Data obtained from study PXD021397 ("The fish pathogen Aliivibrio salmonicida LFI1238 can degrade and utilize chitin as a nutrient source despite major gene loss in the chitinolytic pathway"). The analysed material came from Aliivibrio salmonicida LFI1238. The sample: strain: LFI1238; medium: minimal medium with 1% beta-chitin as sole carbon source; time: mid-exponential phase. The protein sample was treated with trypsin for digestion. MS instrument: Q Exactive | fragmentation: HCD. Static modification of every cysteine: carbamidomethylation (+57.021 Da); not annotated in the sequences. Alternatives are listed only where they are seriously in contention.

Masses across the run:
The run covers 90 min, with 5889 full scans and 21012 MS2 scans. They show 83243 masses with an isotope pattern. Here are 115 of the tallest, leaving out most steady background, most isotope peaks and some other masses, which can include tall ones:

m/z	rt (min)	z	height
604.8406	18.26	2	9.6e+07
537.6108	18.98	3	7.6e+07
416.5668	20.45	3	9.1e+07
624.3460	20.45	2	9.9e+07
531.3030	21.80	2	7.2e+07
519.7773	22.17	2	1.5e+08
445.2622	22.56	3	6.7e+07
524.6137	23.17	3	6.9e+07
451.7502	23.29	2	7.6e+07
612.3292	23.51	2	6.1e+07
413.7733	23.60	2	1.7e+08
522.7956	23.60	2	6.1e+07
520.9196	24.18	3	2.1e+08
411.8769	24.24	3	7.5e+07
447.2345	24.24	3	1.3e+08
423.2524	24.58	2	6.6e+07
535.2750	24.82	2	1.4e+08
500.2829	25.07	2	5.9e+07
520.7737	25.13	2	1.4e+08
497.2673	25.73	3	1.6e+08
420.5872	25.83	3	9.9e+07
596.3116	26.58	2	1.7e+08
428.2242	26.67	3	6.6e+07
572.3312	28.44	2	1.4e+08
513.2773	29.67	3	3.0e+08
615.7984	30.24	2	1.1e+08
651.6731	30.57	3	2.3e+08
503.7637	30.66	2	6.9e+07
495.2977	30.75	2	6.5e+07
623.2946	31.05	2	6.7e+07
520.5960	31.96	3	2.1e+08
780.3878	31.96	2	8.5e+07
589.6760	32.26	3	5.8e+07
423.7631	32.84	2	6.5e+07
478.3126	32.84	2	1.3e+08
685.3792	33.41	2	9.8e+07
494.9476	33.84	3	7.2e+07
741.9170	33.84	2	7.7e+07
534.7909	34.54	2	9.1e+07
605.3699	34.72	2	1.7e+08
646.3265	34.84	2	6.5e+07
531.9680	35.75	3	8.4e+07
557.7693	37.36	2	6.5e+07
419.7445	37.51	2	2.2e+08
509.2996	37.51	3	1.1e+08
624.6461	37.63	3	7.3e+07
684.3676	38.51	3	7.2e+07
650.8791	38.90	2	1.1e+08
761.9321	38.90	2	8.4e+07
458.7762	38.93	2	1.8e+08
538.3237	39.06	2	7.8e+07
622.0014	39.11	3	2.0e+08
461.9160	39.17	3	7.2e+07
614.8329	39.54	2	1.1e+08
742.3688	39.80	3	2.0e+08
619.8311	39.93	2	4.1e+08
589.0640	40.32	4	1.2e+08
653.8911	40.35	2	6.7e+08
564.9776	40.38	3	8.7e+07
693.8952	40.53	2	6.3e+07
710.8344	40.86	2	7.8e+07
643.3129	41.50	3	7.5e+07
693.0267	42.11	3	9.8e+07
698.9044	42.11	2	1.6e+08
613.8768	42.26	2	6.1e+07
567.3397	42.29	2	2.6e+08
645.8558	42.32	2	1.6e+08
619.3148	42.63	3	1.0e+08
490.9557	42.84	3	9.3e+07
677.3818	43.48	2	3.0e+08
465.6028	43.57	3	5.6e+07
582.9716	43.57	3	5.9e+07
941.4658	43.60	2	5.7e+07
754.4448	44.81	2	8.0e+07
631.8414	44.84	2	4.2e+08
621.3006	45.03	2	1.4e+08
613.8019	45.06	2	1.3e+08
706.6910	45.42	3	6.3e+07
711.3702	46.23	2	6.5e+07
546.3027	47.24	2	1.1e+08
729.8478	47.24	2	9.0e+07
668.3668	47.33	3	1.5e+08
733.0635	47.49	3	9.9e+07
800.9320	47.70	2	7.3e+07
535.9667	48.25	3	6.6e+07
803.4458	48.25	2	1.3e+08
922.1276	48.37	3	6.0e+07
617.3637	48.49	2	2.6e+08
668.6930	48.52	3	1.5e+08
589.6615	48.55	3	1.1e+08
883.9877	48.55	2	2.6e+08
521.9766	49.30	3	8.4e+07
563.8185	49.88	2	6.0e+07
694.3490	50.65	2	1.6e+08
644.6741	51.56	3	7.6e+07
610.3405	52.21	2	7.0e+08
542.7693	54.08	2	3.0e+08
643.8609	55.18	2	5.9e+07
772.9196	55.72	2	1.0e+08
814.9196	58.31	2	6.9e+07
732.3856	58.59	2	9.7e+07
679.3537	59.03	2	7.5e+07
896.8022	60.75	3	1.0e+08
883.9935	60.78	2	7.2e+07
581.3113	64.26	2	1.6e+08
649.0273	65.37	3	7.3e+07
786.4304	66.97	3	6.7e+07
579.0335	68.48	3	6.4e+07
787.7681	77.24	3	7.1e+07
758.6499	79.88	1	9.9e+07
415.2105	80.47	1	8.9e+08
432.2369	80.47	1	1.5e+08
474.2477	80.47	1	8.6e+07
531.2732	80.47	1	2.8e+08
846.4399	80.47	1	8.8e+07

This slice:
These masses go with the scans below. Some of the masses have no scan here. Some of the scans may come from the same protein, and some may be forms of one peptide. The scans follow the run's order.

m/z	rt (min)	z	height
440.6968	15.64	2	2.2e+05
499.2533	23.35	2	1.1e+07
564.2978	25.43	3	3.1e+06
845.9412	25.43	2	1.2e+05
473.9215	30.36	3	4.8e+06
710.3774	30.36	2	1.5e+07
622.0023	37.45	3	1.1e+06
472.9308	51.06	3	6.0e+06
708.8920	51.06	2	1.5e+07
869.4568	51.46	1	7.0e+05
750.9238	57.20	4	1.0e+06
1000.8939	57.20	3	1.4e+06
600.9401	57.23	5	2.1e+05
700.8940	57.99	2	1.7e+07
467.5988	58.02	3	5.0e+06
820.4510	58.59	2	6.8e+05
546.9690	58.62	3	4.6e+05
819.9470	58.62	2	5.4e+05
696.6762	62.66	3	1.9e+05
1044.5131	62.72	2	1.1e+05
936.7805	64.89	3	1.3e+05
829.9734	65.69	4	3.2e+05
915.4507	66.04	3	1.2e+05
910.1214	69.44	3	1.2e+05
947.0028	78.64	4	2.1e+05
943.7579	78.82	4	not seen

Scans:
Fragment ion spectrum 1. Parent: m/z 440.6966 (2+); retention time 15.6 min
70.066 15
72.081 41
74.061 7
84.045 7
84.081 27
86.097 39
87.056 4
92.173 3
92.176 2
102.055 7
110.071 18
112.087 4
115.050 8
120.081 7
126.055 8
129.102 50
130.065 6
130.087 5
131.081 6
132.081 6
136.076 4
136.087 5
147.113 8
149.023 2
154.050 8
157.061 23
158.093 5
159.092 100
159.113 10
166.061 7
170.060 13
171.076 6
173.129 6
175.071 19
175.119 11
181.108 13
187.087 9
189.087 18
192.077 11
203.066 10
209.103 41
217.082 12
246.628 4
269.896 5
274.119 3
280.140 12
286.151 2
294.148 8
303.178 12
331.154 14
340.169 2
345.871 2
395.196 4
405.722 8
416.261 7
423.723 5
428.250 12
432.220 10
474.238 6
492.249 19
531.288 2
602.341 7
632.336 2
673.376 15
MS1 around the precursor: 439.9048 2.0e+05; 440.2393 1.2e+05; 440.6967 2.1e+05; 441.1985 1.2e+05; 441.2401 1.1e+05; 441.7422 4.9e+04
Labelled peaks: 147.11 = y1 +K | 294.15 = y2 +M(+15.99) | 395.20 = y3 +T | 492.25 = y4 +P | 246.63 = y4++ | 203.07 = b2 +SD | 129.10 = y1-H2O | 130.09 = y1-NH3 | 428.25 = y4-CH4SO | 474.24 = y4-H2O | 331.15 = y5-NH3++ | 175.07 = a2 | 70.07 = P immonium | 74.06 = T immonium | 84.08 = K-NH3 immonium | 159.09 = W immonium
Candidate peptides: {"SDWPTM(+15.99)K": "99%"}
From: N5-carboxyaminoimidazole ribonucleotide mutase (purE, B6EP27)

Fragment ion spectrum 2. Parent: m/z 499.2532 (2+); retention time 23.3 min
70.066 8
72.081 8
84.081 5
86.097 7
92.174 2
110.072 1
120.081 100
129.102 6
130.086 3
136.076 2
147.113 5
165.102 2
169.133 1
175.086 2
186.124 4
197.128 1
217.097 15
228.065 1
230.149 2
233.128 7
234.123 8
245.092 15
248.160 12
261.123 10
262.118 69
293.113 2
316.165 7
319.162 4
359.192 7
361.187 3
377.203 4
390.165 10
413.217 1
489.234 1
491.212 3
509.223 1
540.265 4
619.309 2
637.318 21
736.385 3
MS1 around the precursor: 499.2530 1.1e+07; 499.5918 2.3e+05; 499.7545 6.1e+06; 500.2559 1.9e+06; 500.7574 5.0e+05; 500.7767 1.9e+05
Labelled peaks: 147.11 = y1 +K | 248.16 = y2 +T | 377.20 = y3 +E | 540.27 = y4 +Y | 637.32 = y5 +P | 319.16 = y5++ | 736.39 = y6 +V | 262.12 = b2 +FN | 361.19 = b3 +V | 129.10 = y1-H2O | 130.09 = y1-NH3 | 230.15 = y2-H2O | 359.19 = y3-H2O | 619.31 = y5-H2O | 245.09 = b2-NH3 | 234.12 = a2 | 169.13 = internal VP-CO | 197.13 = internal VP | 233.13 = internal PY-CO | 261.12 = internal PY | 293.11 = internal YE | 390.17 = internal PYE | 489.23 = internal VPYE | 491.21 = internal PYET | 70.07 = P immonium | 72.08 = V immonium | 84.08 = K-NH3 immonium | 120.08 = F immonium | 136.08 = Y immonium
Candidate peptides: {"FNVPYETK": "99%"}
From: N5-carboxyaminoimidazole ribonucleotide mutase (purE, B6EP27)

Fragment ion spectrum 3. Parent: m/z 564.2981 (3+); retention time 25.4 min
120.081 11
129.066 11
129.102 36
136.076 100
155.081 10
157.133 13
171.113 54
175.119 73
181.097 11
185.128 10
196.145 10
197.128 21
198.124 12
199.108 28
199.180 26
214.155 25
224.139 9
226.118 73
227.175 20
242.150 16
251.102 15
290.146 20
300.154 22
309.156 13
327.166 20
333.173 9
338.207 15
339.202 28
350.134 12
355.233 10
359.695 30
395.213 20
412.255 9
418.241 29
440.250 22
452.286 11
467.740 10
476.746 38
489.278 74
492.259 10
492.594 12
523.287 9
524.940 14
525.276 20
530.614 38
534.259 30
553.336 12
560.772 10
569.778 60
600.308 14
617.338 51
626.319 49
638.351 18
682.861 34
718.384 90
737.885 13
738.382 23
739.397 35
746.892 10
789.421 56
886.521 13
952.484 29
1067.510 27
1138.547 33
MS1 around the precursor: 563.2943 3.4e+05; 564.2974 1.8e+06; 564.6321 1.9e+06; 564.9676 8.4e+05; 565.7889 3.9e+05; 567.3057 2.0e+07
Labelled peaks: 175.12 = y1 +R | 290.15 = y2 +D | 418.24 = y3 +K | 489.28 = y4 +A | 617.34 = y5 +Q | 718.38 = y6 +T | 359.70 = y6++ | 789.42 = y7 +A | 395.21 = y7++ | 952.48 = y8 +Y | 476.75 = y8++ | 1067.51 = y9 +D | 534.26 = y9++ | 1138.55 = y10 +A | 569.78 = y10++ | 626.32 = y11++ +L | 682.86 = y12++ +L | 746.89 = y13++ +Q | 530.61 = y14+++ +P | 199.11 = b2 +TP | 327.17 = b3 +Q | 440.25 = b4 +L | 553.34 = b5 +L | 739.40 = b7 +AD | 600.31 = y5-NH3 | 467.74 = y8-H2O++ | 560.77 = y10-H2O++ | 737.89 = y13-H2O++ | 738.38 = y13-NH3++ | 181.10 = b2-H2O | 309.16 = b3-H2O | 171.11 = a2 | 412.26 = a4 | 157.13 = internal LA-CO | 185.13 = internal LA | 198.12 = internal PQ-CO | 199.18 = internal LL-CO | 214.16 = internal QL-CO | 226.12 = internal PQ | 227.18 = internal LL | 242.15 = internal QL | 300.15 = internal LAD | 339.20 = internal PQL | 350.13 = internal ADY | 355.23 = internal QLL | 452.29 = internal PQLL | 638.35 = internal PQLLAD | 136.08 = Y immonium
Candidate peptides: {"TPQLLADYATQAKDR": "98%"}
From: N5-carboxyaminoimidazole ribonucleotide mutase (purE, B6EP27)

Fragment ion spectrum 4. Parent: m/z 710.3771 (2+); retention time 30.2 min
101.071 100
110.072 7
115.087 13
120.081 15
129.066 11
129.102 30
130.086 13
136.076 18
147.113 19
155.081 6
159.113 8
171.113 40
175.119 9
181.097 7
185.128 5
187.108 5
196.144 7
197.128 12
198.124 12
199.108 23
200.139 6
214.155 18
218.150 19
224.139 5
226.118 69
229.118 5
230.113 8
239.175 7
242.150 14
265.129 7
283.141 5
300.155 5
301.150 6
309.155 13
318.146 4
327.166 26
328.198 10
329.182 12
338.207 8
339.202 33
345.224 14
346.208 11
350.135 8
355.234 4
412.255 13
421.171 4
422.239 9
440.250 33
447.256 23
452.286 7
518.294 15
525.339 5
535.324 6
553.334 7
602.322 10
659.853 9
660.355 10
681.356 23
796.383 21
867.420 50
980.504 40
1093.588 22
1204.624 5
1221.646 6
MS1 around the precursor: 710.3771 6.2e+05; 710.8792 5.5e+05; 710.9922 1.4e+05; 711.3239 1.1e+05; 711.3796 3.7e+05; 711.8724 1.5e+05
Compared with scan 3, this peptide measures about 271.13 Da lighter. Shared peaks include that scan's b2, b3, b4 and b5. Shifted by that mass: scan 3's y3 to 147.11 (y1 here), y4 to 218.15 (y2 here), y5 to 346.21 (y3 here), y6 to 447.26 (y4 here), y7 to 518.29 (y5 here).
Labelled peaks: 147.11 = y1 +K | 218.15 = y2 +A | 346.21 = y3 +Q | 447.26 = y4 +T | 518.29 = y5 +A | 681.36 = y6 +Y | 796.38 = y7 +D | 867.42 = y8 +A | 980.50 = y9 +L | 1093.59 = y10 +L | 1221.65 = y11 +Q | 659.85 = y12++ +P | 199.11 = b2 +TP | 327.17 = b3 +Q | 440.25 = b4 +L | 553.33 = b5 +L | 129.10 = y1-H2O | 130.09 = y1-NH3 | 200.14 = y2-H2O | 328.20 = y3-H2O | 329.18 = y3-NH3 | 1204.62 = y11-NH3 | 602.32 = y11-H2O++ | 181.10 = b2-H2O | 309.16 = b3-H2O | 422.24 = b4-H2O | 535.32 = b5-H2O | 171.11 = a2 | 412.26 = a4 | 525.34 = a5 | 185.13 = internal LA | 198.12 = internal PQ-CO | 214.16 = internal QL-CO | 226.12 = internal PQ | 230.11 = internal TQ | 242.15 = internal QL | 283.14 = internal ATQ-H2O | 300.16 = internal LAD | 301.15 = internal ATQ | 339.20 = internal PQL | 350.14 = internal ADY | 355.23 = internal QLL | 421.17 = internal ADYA | 452.29 = internal PQLL | 101.07 = Q immonium | 136.08 = Y immonium | 660.36 = y12++ isotope
Candidate peptides: {"TPQLLADYATQAK": "99%"}
From: N5-carboxyaminoimidazole ribonucleotide mutase (purE, B6EP27)

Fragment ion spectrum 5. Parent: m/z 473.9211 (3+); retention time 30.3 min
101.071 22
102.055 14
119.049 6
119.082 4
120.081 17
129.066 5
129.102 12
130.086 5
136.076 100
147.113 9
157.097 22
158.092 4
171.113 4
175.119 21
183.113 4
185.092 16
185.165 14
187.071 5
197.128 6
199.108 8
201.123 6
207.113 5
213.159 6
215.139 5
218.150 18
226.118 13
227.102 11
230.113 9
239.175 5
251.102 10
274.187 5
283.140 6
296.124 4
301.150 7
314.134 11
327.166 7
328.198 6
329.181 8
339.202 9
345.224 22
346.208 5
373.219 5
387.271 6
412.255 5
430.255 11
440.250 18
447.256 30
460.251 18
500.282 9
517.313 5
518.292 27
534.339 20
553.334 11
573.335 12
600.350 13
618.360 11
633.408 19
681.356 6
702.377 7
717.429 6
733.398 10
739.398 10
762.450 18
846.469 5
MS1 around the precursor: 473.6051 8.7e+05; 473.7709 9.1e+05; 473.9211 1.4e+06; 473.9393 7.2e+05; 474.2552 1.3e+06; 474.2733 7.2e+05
The same neutral mass as scan 4, in a different charge state and at about the same time. Shared peaks include that scan's b4, b5, y1, y2, y3, y4, y5 and y6.
Labelled peaks: 147.11 = y1 +K | 218.15 = y2 +A | 346.21 = y3 +Q | 447.26 = y4 +T | 518.29 = y5 +A | 681.36 = y6 +Y | 199.11 = b2 +TP | 327.17 = b3 +Q | 440.25 = b4 +L | 553.33 = b5 +L | 739.40 = b7 +AD | 129.10 = y1-H2O | 130.09 = y1-NH3 | 201.12 = y2-NH3 | 328.20 = y3-H2O | 329.18 = y3-NH3 | 500.28 = y5-H2O | 171.11 = a2 | 412.26 = a4 | 283.14 = internal ATQ-H2O | 301.15 = internal ATQ | 339.20 = internal PQL | 101.07 = Q immonium | 136.08 = Y immonium
Candidate peptides: {"TPQLLADYATQAK": "99%"}
From: N5-carboxyaminoimidazole ribonucleotide mutase (purE, B6EP27)
Likely also present: SPEVFLVR, charge 2, m/z 473.77; its peaks: 175.12 = y1 | 185.09 = b2 | 274.19 = y2 | 314.13 = b3 | 387.27 = y3 | 534.34 = y4 | 633.41 = y5 | 762.45 = y6

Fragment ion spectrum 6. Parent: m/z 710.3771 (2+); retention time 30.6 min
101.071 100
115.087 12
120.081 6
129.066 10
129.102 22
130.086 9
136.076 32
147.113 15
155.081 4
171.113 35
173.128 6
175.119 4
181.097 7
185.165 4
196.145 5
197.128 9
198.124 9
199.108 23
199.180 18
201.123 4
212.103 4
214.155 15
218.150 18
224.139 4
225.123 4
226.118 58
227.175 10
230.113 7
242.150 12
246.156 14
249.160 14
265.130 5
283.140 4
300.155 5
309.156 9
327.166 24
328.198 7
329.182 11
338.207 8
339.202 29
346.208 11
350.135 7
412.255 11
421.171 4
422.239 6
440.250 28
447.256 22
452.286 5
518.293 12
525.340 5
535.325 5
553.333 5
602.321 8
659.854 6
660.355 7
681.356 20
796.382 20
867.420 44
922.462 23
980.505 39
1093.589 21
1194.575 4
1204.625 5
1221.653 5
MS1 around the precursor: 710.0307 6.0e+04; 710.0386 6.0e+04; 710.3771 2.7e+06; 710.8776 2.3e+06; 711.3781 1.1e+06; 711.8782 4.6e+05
Same precursor as scan 4 and at about the same time. Recurring here: scan 4's y5, y6, y7, y8, y9, y10, y11 and y12++.
Labelled peaks: 147.11 = y1 +K | 218.15 = y2 +A | 346.21 = y3 +Q | 447.26 = y4 +T | 518.29 = y5 +A | 681.36 = y6 +Y | 796.38 = y7 +D | 867.42 = y8 +A | 980.51 = y9 +L | 1093.59 = y10 +L | 1221.65 = y11 +Q | 659.85 = y12++ +P | 199.11 = b2 +TP | 327.17 = b3 +Q | 440.25 = b4 +L | 553.33 = b5 +L | 129.10 = y1-H2O | 130.09 = y1-NH3 | 201.12 = y2-NH3 | 328.20 = y3-H2O | 329.18 = y3-NH3 | 1204.63 = y11-NH3 | 602.32 = y11-H2O++ | 181.10 = b2-H2O | 309.16 = b3-H2O | 422.24 = b4-H2O | 535.33 = b5-H2O | 171.11 = a2 | 412.26 = a4 | 525.34 = a5 | 198.12 = internal PQ-CO | 199.18 = internal LL-CO | 212.10 = internal TQ-H2O | 214.16 = internal QL-CO | 226.12 = internal PQ | 227.18 = internal LL | 230.11 = internal TQ | 242.15 = internal QL | 300.16 = internal LAD | 339.20 = internal PQL | 350.14 = internal ADY | 421.17 = internal ADYA | 452.29 = internal PQLL | 101.07 = Q immonium | 136.08 = Y immonium | 660.36 = y12++ isotope
Candidate peptides: {"TPQLLADYATQAK": "99%"}
From: N5-carboxyaminoimidazole ribonucleotide mutase (purE, B6EP27)

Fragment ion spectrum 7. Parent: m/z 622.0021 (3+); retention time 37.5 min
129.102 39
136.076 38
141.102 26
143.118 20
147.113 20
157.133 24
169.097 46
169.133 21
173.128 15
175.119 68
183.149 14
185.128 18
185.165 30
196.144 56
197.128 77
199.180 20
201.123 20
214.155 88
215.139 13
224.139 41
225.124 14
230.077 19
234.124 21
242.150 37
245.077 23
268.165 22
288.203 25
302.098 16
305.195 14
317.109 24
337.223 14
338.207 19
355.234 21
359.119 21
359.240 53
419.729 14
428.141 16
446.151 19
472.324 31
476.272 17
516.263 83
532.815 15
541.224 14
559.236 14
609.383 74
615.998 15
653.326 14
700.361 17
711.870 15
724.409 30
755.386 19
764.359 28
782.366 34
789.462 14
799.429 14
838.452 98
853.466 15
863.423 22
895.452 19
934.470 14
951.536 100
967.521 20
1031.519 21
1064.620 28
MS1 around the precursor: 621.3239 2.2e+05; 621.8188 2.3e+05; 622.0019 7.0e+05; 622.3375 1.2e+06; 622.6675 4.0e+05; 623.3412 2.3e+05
Labelled peaks: 175.12 = y1 +R | 288.20 = y2 +L | 359.24 = y3 +A | 472.32 = y4 +I | 609.38 = y5 +H | 305.20 = y5++ | 724.41 = y6 +D | 838.45 = y7 +N | 419.73 = y7++ | 951.54 = y8 +I | 476.27 = y8++ | 1064.62 = y9 +I | 532.82 = y9++ | 711.87 = y13++ | 755.39 = y14++ +S | 242.15 = b2 +QL | 355.23 = b3 +L | 224.14 = b2-H2O | 225.12 = b2-NH3 | 337.22 = b3-H2O | 338.21 = b3-NH3 | 653.33 = b7-H2O | 782.37 = b8-H2O | 895.45 = b9-H2O | 214.16 = a2 | 616.00 = precursor-H2O+++ | 157.13 = internal IA-CO | 173.13 = internal LS-CO | 185.13 = internal IA | 201.12 = internal LS | 230.08 = internal ND | 245.08 = internal DE | 302.10 = internal GDE | 317.11 = internal SGGD | 359.12 = internal GGDE
Candidate peptides: {"QLLSGGDEIINDHIALR": "99%"}
From: 2-oxoadipate dioxygenase/decarboxylase (VSAL_I2736, B6EML6)

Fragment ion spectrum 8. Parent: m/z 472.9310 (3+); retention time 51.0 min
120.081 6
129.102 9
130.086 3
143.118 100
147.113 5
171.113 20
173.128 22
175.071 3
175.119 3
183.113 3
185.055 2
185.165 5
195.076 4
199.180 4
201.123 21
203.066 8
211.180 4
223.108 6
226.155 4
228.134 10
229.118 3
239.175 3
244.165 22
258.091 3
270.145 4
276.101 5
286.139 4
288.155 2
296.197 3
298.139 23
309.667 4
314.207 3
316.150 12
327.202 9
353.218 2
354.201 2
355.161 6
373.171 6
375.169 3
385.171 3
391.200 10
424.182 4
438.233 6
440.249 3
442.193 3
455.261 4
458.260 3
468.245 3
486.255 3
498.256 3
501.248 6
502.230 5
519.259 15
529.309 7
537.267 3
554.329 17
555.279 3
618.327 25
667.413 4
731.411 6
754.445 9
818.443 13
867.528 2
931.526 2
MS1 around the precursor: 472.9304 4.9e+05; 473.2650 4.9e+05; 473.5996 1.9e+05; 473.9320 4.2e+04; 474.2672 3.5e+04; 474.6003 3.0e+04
Labelled peaks: 147.11 = y1 +K | 244.17 = y2 +P | 391.20 = y3 +M(+15.99) | 519.26 = y4 +Q | 618.33 = y5 +V | 309.67 = y5++ | 731.41 = y6 +I | 818.44 = y7 +S | 931.53 = y8 +L | 171.11 = b2 +GI | 286.14 = b3 +D | 373.17 = b4 +S | 486.26 = b5 +L | 129.10 = y1-H2O | 130.09 = y1-NH3 | 226.16 = y2-H2O | 327.20 = y3-CH4SO | 455.26 = y4-CH4SO | 501.25 = y4-H2O | 502.23 = y4-NH3 | 554.33 = y5-CH4SO | 667.41 = y6-CH4SO | 754.45 = y7-CH4SO | 867.53 = y8-CH4SO | 355.16 = b4-H2O | 468.25 = b5-H2O | 143.12 = a2 | 458.26 = a5 | 173.13 = internal SL-CO | 175.07 = internal DS-CO | 183.11 = internal SL-H2O | 185.06 = internal DS-H2O | 201.12 = internal SL | 203.07 = internal DS | 228.13 = internal VQ | 229.12 = internal ID | 276.10 = internal QM(+15.99) | 296.20 = internal SLL-H2O | 298.14 = internal IDS-H2O | 314.21 = internal SLL | 316.15 = internal IDS | 375.17 = internal VQM(+15.99)
Candidate peptides: {"GIDSLLSIVQM(+15.99)PK": "99%"}
From: N5-carboxyaminoimidazole ribonucleotide mutase (purE, B6EP27)

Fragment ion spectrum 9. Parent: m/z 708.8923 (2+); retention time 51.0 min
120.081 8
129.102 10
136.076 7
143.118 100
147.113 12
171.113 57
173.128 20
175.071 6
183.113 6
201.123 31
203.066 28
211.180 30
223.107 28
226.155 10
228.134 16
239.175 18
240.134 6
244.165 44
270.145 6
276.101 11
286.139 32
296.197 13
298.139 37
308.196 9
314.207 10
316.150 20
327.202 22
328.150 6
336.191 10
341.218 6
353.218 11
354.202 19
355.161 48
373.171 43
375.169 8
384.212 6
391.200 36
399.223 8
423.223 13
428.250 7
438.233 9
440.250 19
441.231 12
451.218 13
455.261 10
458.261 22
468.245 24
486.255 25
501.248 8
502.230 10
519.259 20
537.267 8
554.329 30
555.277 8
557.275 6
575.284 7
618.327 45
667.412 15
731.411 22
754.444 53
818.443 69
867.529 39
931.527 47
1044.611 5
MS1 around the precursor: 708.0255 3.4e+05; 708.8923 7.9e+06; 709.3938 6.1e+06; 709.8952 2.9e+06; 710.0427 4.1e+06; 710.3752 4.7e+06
Same neutral mass as scan 8, in a different charge state and at about the same time. Recurring here: scan 8's y1, y2, y3, y4, y5, y6, y7 and y8.
Labelled peaks: 147.11 = y1 +K | 244.17 = y2 +P | 391.20 = y3 +M(+15.99) | 519.26 = y4 +Q | 618.33 = y5 +V | 731.41 = y6 +I | 818.44 = y7 +S | 931.53 = y8 +L | 1044.61 = y9 +L | 171.11 = b2 +GI | 286.14 = b3 +D | 373.17 = b4 +S | 486.26 = b5 +L | 129.10 = y1-H2O | 226.16 = y2-H2O | 327.20 = y3-CH4SO | 455.26 = y4-CH4SO | 501.25 = y4-H2O | 502.23 = y4-NH3 | 554.33 = y5-CH4SO | 667.41 = y6-CH4SO | 754.44 = y7-CH4SO | 867.53 = y8-CH4SO | 355.16 = b4-H2O | 468.25 = b5-H2O | 143.12 = a2 | 458.26 = a5 | 173.13 = internal SL-CO | 175.07 = internal DS-CO | 183.11 = internal SL-H2O | 201.12 = internal SL | 203.07 = internal DS | 228.13 = internal VQ | 276.10 = internal QM(+15.99) | 296.20 = internal SLL-H2O | 298.14 = internal IDS-H2O | 314.21 = internal SLL | 316.15 = internal IDS | 341.22 = internal IVQ | 375.17 = internal VQM(+15.99) | 428.25 = internal SIVQ
Candidate peptides: {"GIDSLLSIVQM(+15.99)PK": "99%"}
From: N5-carboxyaminoimidazole ribonucleotide mutase (purE, B6EP27)

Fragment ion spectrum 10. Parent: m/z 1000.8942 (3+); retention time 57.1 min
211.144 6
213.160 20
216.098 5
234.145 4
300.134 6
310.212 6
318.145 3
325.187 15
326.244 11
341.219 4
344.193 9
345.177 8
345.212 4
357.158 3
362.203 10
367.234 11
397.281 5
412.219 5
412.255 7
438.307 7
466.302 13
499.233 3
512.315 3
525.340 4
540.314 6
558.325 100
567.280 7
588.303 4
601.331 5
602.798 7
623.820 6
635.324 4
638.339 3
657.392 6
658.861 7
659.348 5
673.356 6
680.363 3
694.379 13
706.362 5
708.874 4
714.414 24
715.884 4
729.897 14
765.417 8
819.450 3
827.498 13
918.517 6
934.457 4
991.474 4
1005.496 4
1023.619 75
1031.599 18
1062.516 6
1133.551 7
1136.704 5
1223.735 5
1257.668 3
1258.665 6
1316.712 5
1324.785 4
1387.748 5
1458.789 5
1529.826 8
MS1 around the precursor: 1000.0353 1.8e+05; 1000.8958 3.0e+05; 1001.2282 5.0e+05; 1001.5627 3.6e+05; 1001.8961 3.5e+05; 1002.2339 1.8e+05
Labelled peaks: 234.15 = y2 +SK | 362.20 = y3 +Q | 558.33 = y5 +PV | 657.39 = y6 +V | 714.41 = y7 +G | 827.50 = y8 +L | 1023.62 = y10 +PV | 512.32 = y10++ | 1136.70 = y11 +I | 1223.74 = y12 +S | 1324.79 = y13 +T | 213.16 = b2 +VI | 326.24 = b3 +I | 397.28 = b4 +A | 525.34 = b6 +GA | 918.52 = b11 | 1031.60 = b12 +L | 1316.71 = b15 +PGM | 658.86 = b15++ | 1387.75 = b16 +A | 694.38 = b16++ | 1458.79 = b17 +A | 729.90 = b17++ | 1529.83 = b18 +A | 765.42 = b18++ | 344.19 = y3-H2O | 345.18 = y3-NH3 | 540.31 = y5-H2O | 211.14 = internal LP | 216.10 = internal QS | 310.21 = internal IPV | 325.19 = internal PVQ | 357.16 = internal PGMA | 367.23 = internal PVLG | 412.22 = internal PVQS | 466.30 = internal PVLGV | 499.23 = internal PGMAAA
Candidate peptides: {"VIIAGAGGAAHLPGMAAAFTSIPVLGVPVQSK": "99%"}
From: N5-carboxyaminoimidazole ribonucleotide mutase (purE, B6EP27)

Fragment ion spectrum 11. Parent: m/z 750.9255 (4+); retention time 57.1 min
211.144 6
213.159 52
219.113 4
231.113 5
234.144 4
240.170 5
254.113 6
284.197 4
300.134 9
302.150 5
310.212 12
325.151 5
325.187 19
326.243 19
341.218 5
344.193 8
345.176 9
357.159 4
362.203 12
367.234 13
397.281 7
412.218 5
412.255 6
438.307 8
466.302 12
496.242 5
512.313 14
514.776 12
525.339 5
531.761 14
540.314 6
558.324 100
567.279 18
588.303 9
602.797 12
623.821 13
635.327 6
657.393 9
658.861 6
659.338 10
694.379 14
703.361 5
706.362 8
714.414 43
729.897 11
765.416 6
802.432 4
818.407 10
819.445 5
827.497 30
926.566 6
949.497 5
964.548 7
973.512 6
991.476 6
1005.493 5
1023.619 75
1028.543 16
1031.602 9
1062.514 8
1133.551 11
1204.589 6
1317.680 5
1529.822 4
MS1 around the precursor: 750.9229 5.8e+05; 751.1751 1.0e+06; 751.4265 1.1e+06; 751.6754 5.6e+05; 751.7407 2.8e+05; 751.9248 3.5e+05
The same neutral mass as scan 10, in a different charge state and at about the same time. Recurring here: scan 10's y2, y3, y5, y6, y7, y8, y10 and y10++.
Labelled peaks: 234.14 = y2 +SK | 362.20 = y3 +Q | 558.32 = y5 +PV | 657.39 = y6 +V | 714.41 = y7 +G | 827.50 = y8 +L | 926.57 = y9 +V | 1023.62 = y10 +P | 512.31 = y10++ | 213.16 = b2 +VI | 326.24 = b3 +I | 397.28 = b4 +A | 525.34 = b6 +GA | 1031.60 = b12 | 658.86 = b15++ +PGM | 694.38 = b16++ +A | 729.90 = b17++ +A | 1529.82 = b18 +A | 765.42 = b18++ | 344.19 = y3-H2O | 345.18 = y3-NH3 | 540.31 = y5-H2O | 211.14 = internal LP | 219.11 = internal AF | 310.21 = internal IPV | 325.19 = internal PVQ | 357.16 = internal PGMA | 367.23 = internal PVLG | 412.22 = internal PVQS | 466.30 = internal PVLGV
Candidate peptides: {"VIIAGAGGAAHLPGMAAAFTSIPVLGVPVQSK": "99%"}
From: N5-carboxyaminoimidazole ribonucleotide mutase (purE, B6EP27)

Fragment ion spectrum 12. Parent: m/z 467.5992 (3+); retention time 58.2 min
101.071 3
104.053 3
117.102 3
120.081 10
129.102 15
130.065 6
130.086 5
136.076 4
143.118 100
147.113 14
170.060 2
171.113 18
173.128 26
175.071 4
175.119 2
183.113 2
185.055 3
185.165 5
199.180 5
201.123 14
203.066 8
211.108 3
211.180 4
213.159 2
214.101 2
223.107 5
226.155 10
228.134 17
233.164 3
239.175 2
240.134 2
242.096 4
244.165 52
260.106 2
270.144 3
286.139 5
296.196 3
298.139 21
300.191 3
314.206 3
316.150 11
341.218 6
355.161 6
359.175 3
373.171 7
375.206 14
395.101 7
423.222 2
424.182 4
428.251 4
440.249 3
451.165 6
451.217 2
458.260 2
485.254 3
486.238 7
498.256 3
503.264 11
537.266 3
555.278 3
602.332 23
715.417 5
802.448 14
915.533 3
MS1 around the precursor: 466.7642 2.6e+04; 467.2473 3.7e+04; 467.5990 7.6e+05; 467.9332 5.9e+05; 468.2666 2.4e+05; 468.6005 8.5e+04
Against scan 9, this peptide measures about 15.99 Da lighter. Recurring here: that scan's b2, b3, b4, y1 and y2. Shifted by that mass: that scan's y3 to 375.21, y4 to 503.26, y5 to 602.33, y6 to 715.42, y7 to 802.45.
Labelled peaks: 147.11 = y1 +K | 244.17 = y2 +P | 375.21 = y3 +M | 503.26 = y4 +Q | 602.33 = y5 +V | 715.42 = y6 +I | 802.45 = y7 +S | 915.53 = y8 +L | 171.11 = b2 +GI | 286.14 = b3 +D | 373.17 = b4 +S | 129.10 = y1-H2O | 130.09 = y1-NH3 | 226.16 = y2-H2O | 485.25 = y4-H2O | 486.24 = y4-NH3 | 355.16 = b4-H2O | 143.12 = a2 | 173.13 = internal SL-CO | 175.07 = internal DS-CO | 183.11 = internal SL-H2O | 185.06 = internal DS-H2O | 185.17 = internal IV-CO | 201.12 = internal SL | 203.07 = internal DS | 213.16 = internal IV | 228.13 = internal VQ | 260.11 = internal QM | 296.20 = internal SLL-H2O | 298.14 = internal IDS-H2O | 300.19 = internal SIV | 314.21 = internal SLL | 316.15 = internal IDS | 341.22 = internal IVQ | 359.18 = internal VQM | 428.25 = internal SIVQ | 101.07 = Q immonium | 104.05 = M immonium
Candidate peptides: {"GIDSLLSIVQMPK": "99%"}
From: N5-carboxyaminoimidazole ribonucleotide mutase (purE, B6EP27)

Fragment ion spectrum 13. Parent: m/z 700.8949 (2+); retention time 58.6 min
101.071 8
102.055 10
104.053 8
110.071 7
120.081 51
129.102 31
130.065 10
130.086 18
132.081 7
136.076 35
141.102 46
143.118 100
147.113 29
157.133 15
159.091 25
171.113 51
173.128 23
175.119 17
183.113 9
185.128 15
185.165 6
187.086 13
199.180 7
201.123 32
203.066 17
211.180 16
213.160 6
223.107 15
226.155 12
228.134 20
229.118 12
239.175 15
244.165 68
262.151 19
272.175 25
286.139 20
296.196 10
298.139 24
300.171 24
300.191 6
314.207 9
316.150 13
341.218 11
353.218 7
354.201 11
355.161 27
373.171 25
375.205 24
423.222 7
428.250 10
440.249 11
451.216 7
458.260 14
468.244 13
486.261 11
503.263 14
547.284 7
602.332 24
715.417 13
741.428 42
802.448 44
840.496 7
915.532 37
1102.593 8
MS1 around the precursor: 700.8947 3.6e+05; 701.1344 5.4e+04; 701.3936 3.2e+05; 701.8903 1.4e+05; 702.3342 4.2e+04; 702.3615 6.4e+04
Same neutral mass as scan 12, at another charge and at about the same time. Shared peaks include that scan's y1, y2, y3, y4, y5, y6, y7 and y8.
Labelled peaks: 147.11 = y1 +K | 244.17 = y2 +P | 375.21 = y3 +M | 503.26 = y4 +Q | 602.33 = y5 +V | 715.42 = y6 +I | 802.45 = y7 +S | 915.53 = y8 +L | 171.11 = b2 +GI | 286.14 = b3 +D | 373.17 = b4 +S | 129.10 = y1-H2O | 130.09 = y1-NH3 | 226.16 = y2-H2O | 355.16 = b4-H2O | 468.24 = b5-H2O | 143.12 = a2 | 173.13 = internal SL-CO | 183.11 = internal SL-H2O | 185.17 = internal IV-CO | 201.12 = internal SL | 203.07 = internal DS | 213.16 = internal IV | 228.13 = internal VQ | 229.12 = internal ID | 296.20 = internal SLL-H2O | 298.14 = internal IDS-H2O | 300.19 = internal SIV | 314.21 = internal SLL | 316.15 = internal IDS | 341.22 = internal IVQ | 428.25 = internal SIVQ | 101.07 = Q immonium | 104.05 = M immonium
Candidate peptides: {"GIDSLLSIVQMPK": "99%"}
From: N5-carboxyaminoimidazole ribonucleotide mutase (purE, B6EP27)

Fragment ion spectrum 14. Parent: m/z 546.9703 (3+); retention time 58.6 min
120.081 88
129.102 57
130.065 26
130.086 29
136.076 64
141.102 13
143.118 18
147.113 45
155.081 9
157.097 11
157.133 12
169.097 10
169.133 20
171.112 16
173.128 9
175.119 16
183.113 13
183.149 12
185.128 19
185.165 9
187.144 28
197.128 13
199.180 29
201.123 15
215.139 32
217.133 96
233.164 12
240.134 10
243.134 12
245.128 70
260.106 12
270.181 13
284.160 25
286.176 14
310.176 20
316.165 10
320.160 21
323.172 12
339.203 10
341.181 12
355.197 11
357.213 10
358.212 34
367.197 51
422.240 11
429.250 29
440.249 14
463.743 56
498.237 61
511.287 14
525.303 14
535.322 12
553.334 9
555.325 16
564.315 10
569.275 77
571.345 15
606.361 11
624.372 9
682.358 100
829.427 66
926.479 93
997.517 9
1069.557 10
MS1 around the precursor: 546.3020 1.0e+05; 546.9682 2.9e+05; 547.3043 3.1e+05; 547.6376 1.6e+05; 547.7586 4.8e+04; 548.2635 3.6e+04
Labelled peaks: 147.11 = y1 +K | 310.18 = y2 +Y | 367.20 = y3 +G | 498.24 = y4 +M | 569.28 = y5 +A | 682.36 = y6 +L | 829.43 = y7 +F | 926.48 = y8 +P | 463.74 = y8++ | 997.52 = y9 +A | 157.10 = b2 +VG | 270.18 = b3 +L | 357.21 = b4 +S | 571.35 = b6 +TL | 130.09 = y1-NH3 | 339.20 = b4-H2O | 440.25 = b5-H2O | 553.33 = b6-H2O | 624.37 = b7-H2O | 129.10 = a2 | 141.10 = internal AP-CO | 143.12 = internal GL-CO | 157.13 = internal LA-CO | 169.10 = internal AP | 171.11 = internal GL | 173.13 = internal LS-CO | 183.11 = internal LS-H2O | 185.13 = internal LA | 187.14 = internal TL-CO | 197.13 = internal TL-H2O | 201.12 = internal LS | 215.14 = internal TL | 217.13 = internal PF-CO | 240.13 = internal AAP | 245.13 = internal PF | 260.11 = internal AMG | 286.18 = internal TLA | 316.17 = internal APF | 358.21 = internal PFL | 429.25 = internal APFL | 120.08 = F immonium | 136.08 = Y immonium
Candidate peptides: {"VGLSTLAAPFLAMGYK": "99%"}
From: 2-oxoadipate dioxygenase/decarboxylase (VSAL_I2736, B6EML6)

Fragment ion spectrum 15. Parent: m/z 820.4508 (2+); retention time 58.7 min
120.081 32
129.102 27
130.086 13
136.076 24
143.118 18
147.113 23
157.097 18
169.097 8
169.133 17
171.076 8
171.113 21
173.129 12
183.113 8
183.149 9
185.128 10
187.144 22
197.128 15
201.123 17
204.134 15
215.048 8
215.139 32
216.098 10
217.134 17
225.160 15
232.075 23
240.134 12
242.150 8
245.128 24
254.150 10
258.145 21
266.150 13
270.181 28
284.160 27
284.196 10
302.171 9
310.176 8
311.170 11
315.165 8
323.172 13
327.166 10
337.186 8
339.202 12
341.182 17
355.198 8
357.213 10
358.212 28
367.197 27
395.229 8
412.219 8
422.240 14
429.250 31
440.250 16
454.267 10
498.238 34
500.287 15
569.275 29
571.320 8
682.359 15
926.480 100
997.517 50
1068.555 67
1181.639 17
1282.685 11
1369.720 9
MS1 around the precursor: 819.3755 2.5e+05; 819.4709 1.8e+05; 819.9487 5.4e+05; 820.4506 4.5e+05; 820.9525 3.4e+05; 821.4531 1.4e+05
Labelled peaks: 147.11 = y1 +K | 310.18 = y2 +Y | 367.20 = y3 +G | 498.24 = y4 +M | 569.28 = y5 +A | 682.36 = y6 +L | 926.48 = y8 +PF | 997.52 = y9 +A | 1068.56 = y10 +A | 1181.64 = y11 +L | 1282.69 = y12 +T | 1369.72 = y13 +S | 157.10 = b2 +VG | 270.18 = b3 +L | 357.21 = b4 +S | 130.09 = y1-NH3 | 339.20 = b4-H2O | 440.25 = b5-H2O | 129.10 = a2 | 143.12 = internal GL-CO | 169.10 = internal AP | 171.11 = internal GL | 173.13 = internal LS-CO | 183.11 = internal LS-H2O | 185.13 = internal LA | 187.14 = internal TL-CO | 197.13 = internal TL-H2O | 201.12 = internal LS | 215.14 = internal TL | 217.13 = internal PF-CO | 240.13 = internal AAP | 245.13 = internal PF | 258.15 = internal GLS | 284.16 = internal LST-H2O | 302.17 = internal LST | 358.21 = internal PFL | 429.25 = internal APFL | 120.08 = F immonium | 136.08 = Y immonium
Candidate peptides: {"VGLSTLAAPFLAMGYK at M+1": "99%"}
From: 2-oxoadipate dioxygenase/decarboxylase (VSAL_I2736, B6EML6)

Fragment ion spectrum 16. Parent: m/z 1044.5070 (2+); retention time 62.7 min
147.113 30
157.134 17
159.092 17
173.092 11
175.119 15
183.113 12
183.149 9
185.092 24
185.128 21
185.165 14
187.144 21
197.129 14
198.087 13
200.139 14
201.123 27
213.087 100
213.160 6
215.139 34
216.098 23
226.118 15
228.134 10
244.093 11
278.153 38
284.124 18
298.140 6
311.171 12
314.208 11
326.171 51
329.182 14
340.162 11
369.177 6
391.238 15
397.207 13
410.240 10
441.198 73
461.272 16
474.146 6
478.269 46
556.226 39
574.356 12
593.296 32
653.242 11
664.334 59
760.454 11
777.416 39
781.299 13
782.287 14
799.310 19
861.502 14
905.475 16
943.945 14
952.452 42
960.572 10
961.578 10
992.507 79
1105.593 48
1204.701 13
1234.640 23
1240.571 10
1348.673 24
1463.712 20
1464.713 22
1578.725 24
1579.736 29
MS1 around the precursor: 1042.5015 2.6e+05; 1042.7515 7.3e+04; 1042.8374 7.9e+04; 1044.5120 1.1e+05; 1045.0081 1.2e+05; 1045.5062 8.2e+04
Labelled peaks: 147.11 = y1 +K | 278.15 = y2 +M | 391.24 = y3 +L | 478.27 = y4 +S | 593.30 = y5 +D | 664.33 = y6 +A | 777.42 = y7 +I | 905.48 = y8 +Q | 992.51 = y9 +S | 1105.59 = y10 +L | 1234.64 = y11 +E | 1348.67 = y12 +N | 1463.71 = y13 +D | 1578.73 = y14 +D | 952.45 = y17++ +PDL | 185.13 = b2 +IA | 397.21 = b4 +PD | 943.95 = y17-NH3++ | 157.13 = a2 | 183.11 = internal LS-H2O | 185.09 = internal PD-CO | 198.09 = internal SQ-H2O | 201.12 = internal LS | 213.09 = internal PD | 216.10 = internal SQ | 244.09 = internal NE | 284.12 = internal APD | 311.17 = internal LSQ-H2O | 326.17 = internal PDL | 329.18 = internal LSQ | 441.20 = internal PDLD | 474.15 = internal DDNE | 556.23 = internal PDLDD | 1464.71 = y13 isotope | 1579.74 = y14 isotope
Candidate peptides: {"IAPDLDDNELSQIADSLMK": "90%"}
From: Dihydroorotate dehydrogenase (quinone) (pyrD, B6ELD1)

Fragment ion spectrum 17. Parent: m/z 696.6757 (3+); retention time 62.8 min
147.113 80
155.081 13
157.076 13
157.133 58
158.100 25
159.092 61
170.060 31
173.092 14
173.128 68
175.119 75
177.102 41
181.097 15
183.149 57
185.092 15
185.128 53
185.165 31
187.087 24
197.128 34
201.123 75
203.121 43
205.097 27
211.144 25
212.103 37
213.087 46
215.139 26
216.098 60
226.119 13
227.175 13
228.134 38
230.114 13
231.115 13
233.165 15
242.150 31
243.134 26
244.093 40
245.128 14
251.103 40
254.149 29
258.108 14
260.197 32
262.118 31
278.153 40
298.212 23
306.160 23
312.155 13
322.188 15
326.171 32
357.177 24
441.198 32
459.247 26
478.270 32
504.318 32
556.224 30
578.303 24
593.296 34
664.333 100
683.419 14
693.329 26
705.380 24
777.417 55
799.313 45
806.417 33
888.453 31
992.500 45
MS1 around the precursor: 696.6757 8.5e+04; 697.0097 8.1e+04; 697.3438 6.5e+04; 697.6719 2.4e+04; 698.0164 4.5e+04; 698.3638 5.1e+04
Same neutral mass as scan 16, in a different charge state and at about the same time. The peaks in common include scan 16's b2, y1, y2, y4, y5, y6, y7 and y9.
Labelled peaks: 147.11 = y1 +K | 278.15 = y2 +M | 478.27 = y4 +SL | 593.30 = y5 +D | 664.33 = y6 +A | 777.42 = y7 +I | 992.50 = y9 +SQ | 185.13 = b2 +IA | 888.45 = y8-NH3 | 157.13 = a2 | 326.17 = internal PDL | 357.18 = internal NEL | 441.20 = internal PDLD | 556.22 = internal PDLDD
Candidate peptides: {"IAPDLDDNELSQIADSLMK": "90%"}
From: Dihydroorotate dehydrogenase (quinone) (pyrD, B6ELD1)

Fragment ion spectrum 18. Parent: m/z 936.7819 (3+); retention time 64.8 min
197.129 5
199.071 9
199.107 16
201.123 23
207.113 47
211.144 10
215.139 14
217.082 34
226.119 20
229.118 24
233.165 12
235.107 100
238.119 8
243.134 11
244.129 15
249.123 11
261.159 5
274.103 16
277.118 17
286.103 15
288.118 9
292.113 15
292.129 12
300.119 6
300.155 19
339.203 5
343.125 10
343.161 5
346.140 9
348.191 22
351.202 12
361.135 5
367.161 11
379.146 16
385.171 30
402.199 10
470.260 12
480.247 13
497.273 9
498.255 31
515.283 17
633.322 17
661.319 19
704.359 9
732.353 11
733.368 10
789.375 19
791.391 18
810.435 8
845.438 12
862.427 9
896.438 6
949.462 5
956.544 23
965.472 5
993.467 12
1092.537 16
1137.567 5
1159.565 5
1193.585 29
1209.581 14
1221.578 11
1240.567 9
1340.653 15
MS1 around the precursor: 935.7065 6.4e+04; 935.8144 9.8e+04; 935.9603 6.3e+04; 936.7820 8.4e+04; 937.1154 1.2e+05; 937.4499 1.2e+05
Labelled peaks: 292.11 = y3 +TDG | 379.15 = y4 +S | 896.44 = y8 | 1240.57 = y12 | 235.11 = b2 +YA | 348.19 = b3 +L | 732.35 = b7 | 845.44 = b8 +L | 1193.59 = b11 +YQG | 1340.65 = b12 +F | 274.10 = y3-H2O | 361.14 = y4-H2O | 207.11 = a2 | 704.36 = a7 | 288.12 = internal TGE | 300.16 = internal GEL | 385.17 = internal PTGE | 402.20 = internal SADK | 498.26 = internal PTGEL | 661.32 = internal PTGELY
Candidate peptides: {"YALPTGELYQGFVEASADKIFESTDG": "90%"}
From: 2-oxoadipate dioxygenase/decarboxylase (VSAL_I2736, B6EML6)

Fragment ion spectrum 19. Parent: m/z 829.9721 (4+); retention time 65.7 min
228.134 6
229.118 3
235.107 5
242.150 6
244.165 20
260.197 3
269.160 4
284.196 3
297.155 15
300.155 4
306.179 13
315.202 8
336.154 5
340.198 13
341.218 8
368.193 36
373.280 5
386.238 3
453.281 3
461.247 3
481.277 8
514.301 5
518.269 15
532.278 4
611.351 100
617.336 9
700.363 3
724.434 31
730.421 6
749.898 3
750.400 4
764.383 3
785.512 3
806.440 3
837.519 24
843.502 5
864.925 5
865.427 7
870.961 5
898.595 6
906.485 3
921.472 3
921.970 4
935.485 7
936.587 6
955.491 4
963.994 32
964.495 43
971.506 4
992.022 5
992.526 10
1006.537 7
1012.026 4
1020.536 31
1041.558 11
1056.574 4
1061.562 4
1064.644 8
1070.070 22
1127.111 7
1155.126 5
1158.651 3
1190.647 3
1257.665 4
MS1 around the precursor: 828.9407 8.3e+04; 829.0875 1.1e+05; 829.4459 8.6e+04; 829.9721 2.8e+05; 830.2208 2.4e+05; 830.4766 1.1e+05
Labelled peaks: none
Candidate peptides: no peptide assigned

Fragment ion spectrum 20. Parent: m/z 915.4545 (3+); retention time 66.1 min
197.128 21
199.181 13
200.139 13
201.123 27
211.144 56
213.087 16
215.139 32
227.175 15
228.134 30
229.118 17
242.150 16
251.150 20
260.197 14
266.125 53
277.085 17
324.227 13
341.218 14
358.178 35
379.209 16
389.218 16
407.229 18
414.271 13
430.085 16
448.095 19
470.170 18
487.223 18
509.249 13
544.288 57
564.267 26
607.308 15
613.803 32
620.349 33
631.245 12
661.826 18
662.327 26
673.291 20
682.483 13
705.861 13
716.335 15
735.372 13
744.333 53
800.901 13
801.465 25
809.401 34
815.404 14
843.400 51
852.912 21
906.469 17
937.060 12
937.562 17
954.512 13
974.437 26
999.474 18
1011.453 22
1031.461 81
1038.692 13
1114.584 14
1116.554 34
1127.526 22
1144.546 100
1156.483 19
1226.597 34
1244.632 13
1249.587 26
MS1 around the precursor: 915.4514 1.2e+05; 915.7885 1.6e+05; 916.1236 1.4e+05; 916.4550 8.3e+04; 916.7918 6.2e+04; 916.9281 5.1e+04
Labelled peaks: 407.23 = y3 +QFL | 544.29 = y4 +H | 1114.58 = y9 | 800.90 = y13++ | 229.12 = b2 +ID | 673.29 = b6 | 744.33 = b7 +A | 843.40 = b8 +V | 974.44 = b9 +M | 1031.46 = b10 +G | 1144.55 = b11 +L | 389.22 = y3-H2O | 1226.60 = y10-NH3 | 613.80 = y10-NH3++ | 201.12 = a2 | 716.34 = a7 | 815.40 = a8 | 1116.55 = a11 | 324.23 = internal LPL | 358.18 = internal PLM(+15.99) | 379.21 = internal LHQ | 487.22 = internal PLM(+15.99)E
Candidate peptides: {"IDGSYHAVMGLPLM(+15.99)ETDQLLHQFL": "90%"}
From: dTTP/UTP pyrophosphatase (VSAL_I0486, B6EM90)

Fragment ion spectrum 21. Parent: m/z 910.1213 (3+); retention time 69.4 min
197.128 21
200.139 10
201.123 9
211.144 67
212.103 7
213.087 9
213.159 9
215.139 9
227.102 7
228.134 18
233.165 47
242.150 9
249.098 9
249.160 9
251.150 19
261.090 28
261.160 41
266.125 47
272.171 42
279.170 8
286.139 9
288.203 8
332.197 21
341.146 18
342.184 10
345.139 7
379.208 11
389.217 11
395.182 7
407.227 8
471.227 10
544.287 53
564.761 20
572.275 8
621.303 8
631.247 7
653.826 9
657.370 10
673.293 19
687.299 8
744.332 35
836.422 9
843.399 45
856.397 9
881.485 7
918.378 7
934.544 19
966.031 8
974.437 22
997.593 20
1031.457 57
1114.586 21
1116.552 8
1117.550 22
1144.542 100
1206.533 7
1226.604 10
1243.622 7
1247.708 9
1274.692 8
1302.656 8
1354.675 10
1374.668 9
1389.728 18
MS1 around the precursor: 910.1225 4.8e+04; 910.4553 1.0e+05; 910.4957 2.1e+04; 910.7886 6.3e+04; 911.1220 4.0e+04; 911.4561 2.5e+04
Compared with scan 20, this peptide measures about 16.00 Da lighter. Recurring here: that scan's b7, b8, b9, b10, b11, y3, y4 and y9.
Labelled peaks: 279.17 = y2 +FL | 407.23 = y3 +Q | 544.29 = y4 +H | 657.37 = y5 +L | 1114.59 = y9 | 1243.62 = y10 +E | 1374.67 = y11 +M | 286.14 = b3 +IDG | 673.29 = b6 +SYH | 744.33 = b7 +A | 843.40 = b8 +V | 974.44 = b9 +M | 1031.46 = b10 +G | 1144.54 = b11 +L | 621.30 = b12++ +P | 1354.68 = b13 +L | 261.16 = y2-H2O | 389.22 = y3-H2O | 881.49 = y7-NH3 | 1226.60 = y10-NH3 | 201.12 = a2 | 1116.55 = a11 | 342.18 = internal PLM | 345.14 = internal TDQ | 379.21 = internal LHQ | 471.23 = internal PLME | 572.28 = internal PLMET | 687.30 = internal PLMETD
Candidate peptides: {"IDGSYHAVMGLPLMETDQLLHQFL": "99%"}
From: dTTP/UTP pyrophosphatase (VSAL_I0486, B6EM90)

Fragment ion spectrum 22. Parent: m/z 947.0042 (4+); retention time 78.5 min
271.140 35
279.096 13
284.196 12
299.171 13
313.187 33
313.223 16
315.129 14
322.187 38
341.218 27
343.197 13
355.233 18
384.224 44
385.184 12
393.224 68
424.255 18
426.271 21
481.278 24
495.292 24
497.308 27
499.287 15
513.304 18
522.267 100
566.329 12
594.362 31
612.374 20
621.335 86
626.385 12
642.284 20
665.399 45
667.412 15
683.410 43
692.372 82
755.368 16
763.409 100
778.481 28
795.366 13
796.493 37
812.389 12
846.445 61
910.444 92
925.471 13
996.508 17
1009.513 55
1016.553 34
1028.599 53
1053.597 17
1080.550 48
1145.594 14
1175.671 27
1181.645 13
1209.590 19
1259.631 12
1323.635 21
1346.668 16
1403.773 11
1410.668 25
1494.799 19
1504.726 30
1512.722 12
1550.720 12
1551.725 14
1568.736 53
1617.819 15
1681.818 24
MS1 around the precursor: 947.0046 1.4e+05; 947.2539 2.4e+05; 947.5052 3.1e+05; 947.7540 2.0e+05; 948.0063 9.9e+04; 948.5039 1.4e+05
Labelled peaks: 322.19 = y2 +FR | 393.22 = y3 +A | 522.27 = y4 +E | 621.34 = y5 +V | 692.37 = y6 +A | 763.41 = y7 +A | 910.44 = y8 +M(+15.99) | 1009.51 = y9 +V | 1080.55 = y10 +A | 1209.59 = y11 +E | 1323.64 = y12 +N | 1410.67 = y13 +S | 1568.74 = y15 +GT | 1681.82 = y16 +I | 341.22 = b4 | 499.29 = b6 +GT | 612.37 = b7 +L | 683.41 = b8 +A | 796.49 = b9 +I | 1053.60 = b12 +GEA | 1181.65 = b14 +GA | 1494.80 = b18 | 846.45 = y8-CH4SO | 1016.55 = y10-CH4SO | 1145.59 = y11-CH4SO | 1259.63 = y12-CH4SO | 1346.67 = y13-CH4SO | 1550.72 = y15-H2O | 1617.82 = y16-CH4SO | 481.28 = b6-H2O | 594.36 = b7-H2O | 665.40 = b8-H2O | 778.48 = b9-H2O | 313.22 = a4 | 271.14 = internal AAQ | 284.20 = internal IAV | 313.19 = internal AQI | 315.13 = internal NEA | 343.20 = internal GTLA | 355.23 = internal QII | 384.22 = internal LAAQ | 426.27 = internal AQII | 1551.73 = y15-H2O isotope
Candidate peptides: {"GIAVGTLAIGEAGAANAGILAAQIIGTSNEAVM(+15.99)AAVEAFR": "99%"}
From: N5-carboxyaminoimidazole ribonucleotide mutase (purE, B6EP27)

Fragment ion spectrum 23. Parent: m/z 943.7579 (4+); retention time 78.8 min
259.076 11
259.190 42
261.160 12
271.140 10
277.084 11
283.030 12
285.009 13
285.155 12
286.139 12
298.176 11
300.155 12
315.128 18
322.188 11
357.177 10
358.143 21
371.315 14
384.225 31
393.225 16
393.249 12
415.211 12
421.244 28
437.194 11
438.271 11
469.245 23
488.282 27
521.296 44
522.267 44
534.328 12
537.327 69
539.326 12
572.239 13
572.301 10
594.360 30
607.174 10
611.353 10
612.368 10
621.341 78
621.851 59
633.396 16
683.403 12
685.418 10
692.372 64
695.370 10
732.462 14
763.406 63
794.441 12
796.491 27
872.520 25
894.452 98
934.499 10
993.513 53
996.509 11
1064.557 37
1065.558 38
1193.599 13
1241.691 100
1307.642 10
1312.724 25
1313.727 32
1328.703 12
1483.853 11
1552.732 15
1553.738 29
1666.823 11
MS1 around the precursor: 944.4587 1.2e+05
Labelled peaks: 322.19 = y2 +FR | 393.23 = y3 +A | 522.27 = y4 +E | 621.34 = y5 +V | 692.37 = y6 +A | 763.41 = y7 +A | 894.45 = y8 +M | 993.51 = y9 +V | 1064.56 = y10 +A | 1193.60 = y11 +E | 1307.64 = y12 +N | 1552.73 = y15 +GTS | 612.37 = b7 | 683.40 = b8 +A | 796.49 = b9 +I | 594.36 = b7-H2O | 271.14 = internal AAQ | 300.16 = internal IGE | 315.13 = internal NEA | 384.23 = internal LAAQ | 1065.56 = y10 isotope | 1553.74 = y15 isotope
Candidate peptides: {"GIAVGTLAIGEAGAANAGILAAQIIGTSNEAVMAAVEAFR at M+3": "85%", "anything else": "15%"}
From: N5-carboxyaminoimidazole ribonucleotide mutase (purE, B6EP27)

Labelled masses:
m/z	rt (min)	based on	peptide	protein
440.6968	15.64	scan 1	SDWPTM(+15.99)K	purE
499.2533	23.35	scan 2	FNVPYETK	purE
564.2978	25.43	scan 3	TPQLLADYATQAKDR	purE
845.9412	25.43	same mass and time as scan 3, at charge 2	TPQLLADYATQAKDR	purE
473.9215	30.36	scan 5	TPQLLADYATQAK	purE
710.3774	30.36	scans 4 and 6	TPQLLADYATQAK	purE
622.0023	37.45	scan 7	QLLSGGDEIINDHIALR	2-oxoadipate dioxygenase/decarboxylase (B6EML6)
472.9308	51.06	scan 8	GIDSLLSIVQM(+15.99)PK	purE
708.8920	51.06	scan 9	GIDSLLSIVQM(+15.99)PK	purE
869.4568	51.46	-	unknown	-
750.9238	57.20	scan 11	VIIAGAGGAAHLPGMAAAFTSIPVLGVPVQSK	purE
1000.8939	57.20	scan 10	VIIAGAGGAAHLPGMAAAFTSIPVLGVPVQSK	purE
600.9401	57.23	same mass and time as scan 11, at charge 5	VIIAGAGGAAHLPGMAAAFTSIPVLGVPVQSK	purE
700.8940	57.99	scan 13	GIDSLLSIVQMPK	purE
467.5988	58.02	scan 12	GIDSLLSIVQMPK	purE
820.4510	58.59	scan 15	VGLSTLAAPFLAMGYK at M+1	2-oxoadipate dioxygenase/decarboxylase (B6EML6)
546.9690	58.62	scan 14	VGLSTLAAPFLAMGYK	2-oxoadipate dioxygenase/decarboxylase (B6EML6)
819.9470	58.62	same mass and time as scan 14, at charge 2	VGLSTLAAPFLAMGYK	2-oxoadipate dioxygenase/decarboxylase (B6EML6)
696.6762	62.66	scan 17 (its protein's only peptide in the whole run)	IAPDLDDNELSQIADSLMK	pyrD (rests on one peptide)
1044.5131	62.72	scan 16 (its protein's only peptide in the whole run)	IAPDLDDNELSQIADSLMK	pyrD (rests on one peptide)
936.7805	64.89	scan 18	YALPTGELYQGFVEASADKIFESTDG	2-oxoadipate dioxygenase/decarboxylase (B6EML6)
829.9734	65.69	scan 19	unknown	-
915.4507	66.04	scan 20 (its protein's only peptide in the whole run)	IDGSYHAVMGLPLM(+15.99)ETDQLLHQFL	dTTP/UTP pyrophosphatase (B6EM90) (rests on one peptide)
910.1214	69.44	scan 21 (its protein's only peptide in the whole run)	IDGSYHAVMGLPLMETDQLLHQFL	dTTP/UTP pyrophosphatase (B6EM90) (rests on one peptide)
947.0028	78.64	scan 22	GIAVGTLAIGEAGAANAGILAAQIIGTSNEAVM(+15.99)AAVEAFR	purE
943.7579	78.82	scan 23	GIAVGTLAIGEAGAANAGILAAQIIGTSNEAVMAAVEAFR at M+3	purE

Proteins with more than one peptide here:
- Scans 1, 2, 3, 4, 5, 6, 8, 9, 10, 11, 12, 13, 22 and 23: 7 peptides of N5-carboxyaminoimidazole ribonucleotide mutase (purE, B6EP27). These scans cover residues 28-34, 43-50, 57-71, 75-106 and 110-162 of its 178 residues.
- Scans 7, 14, 15 and 18: 3 peptides of 2-oxoadipate dioxygenase/decarboxylase (VSAL_I2736, B6EML6). These scans cover residues 28-44, 51-66 and 239-264 of its 264 residues.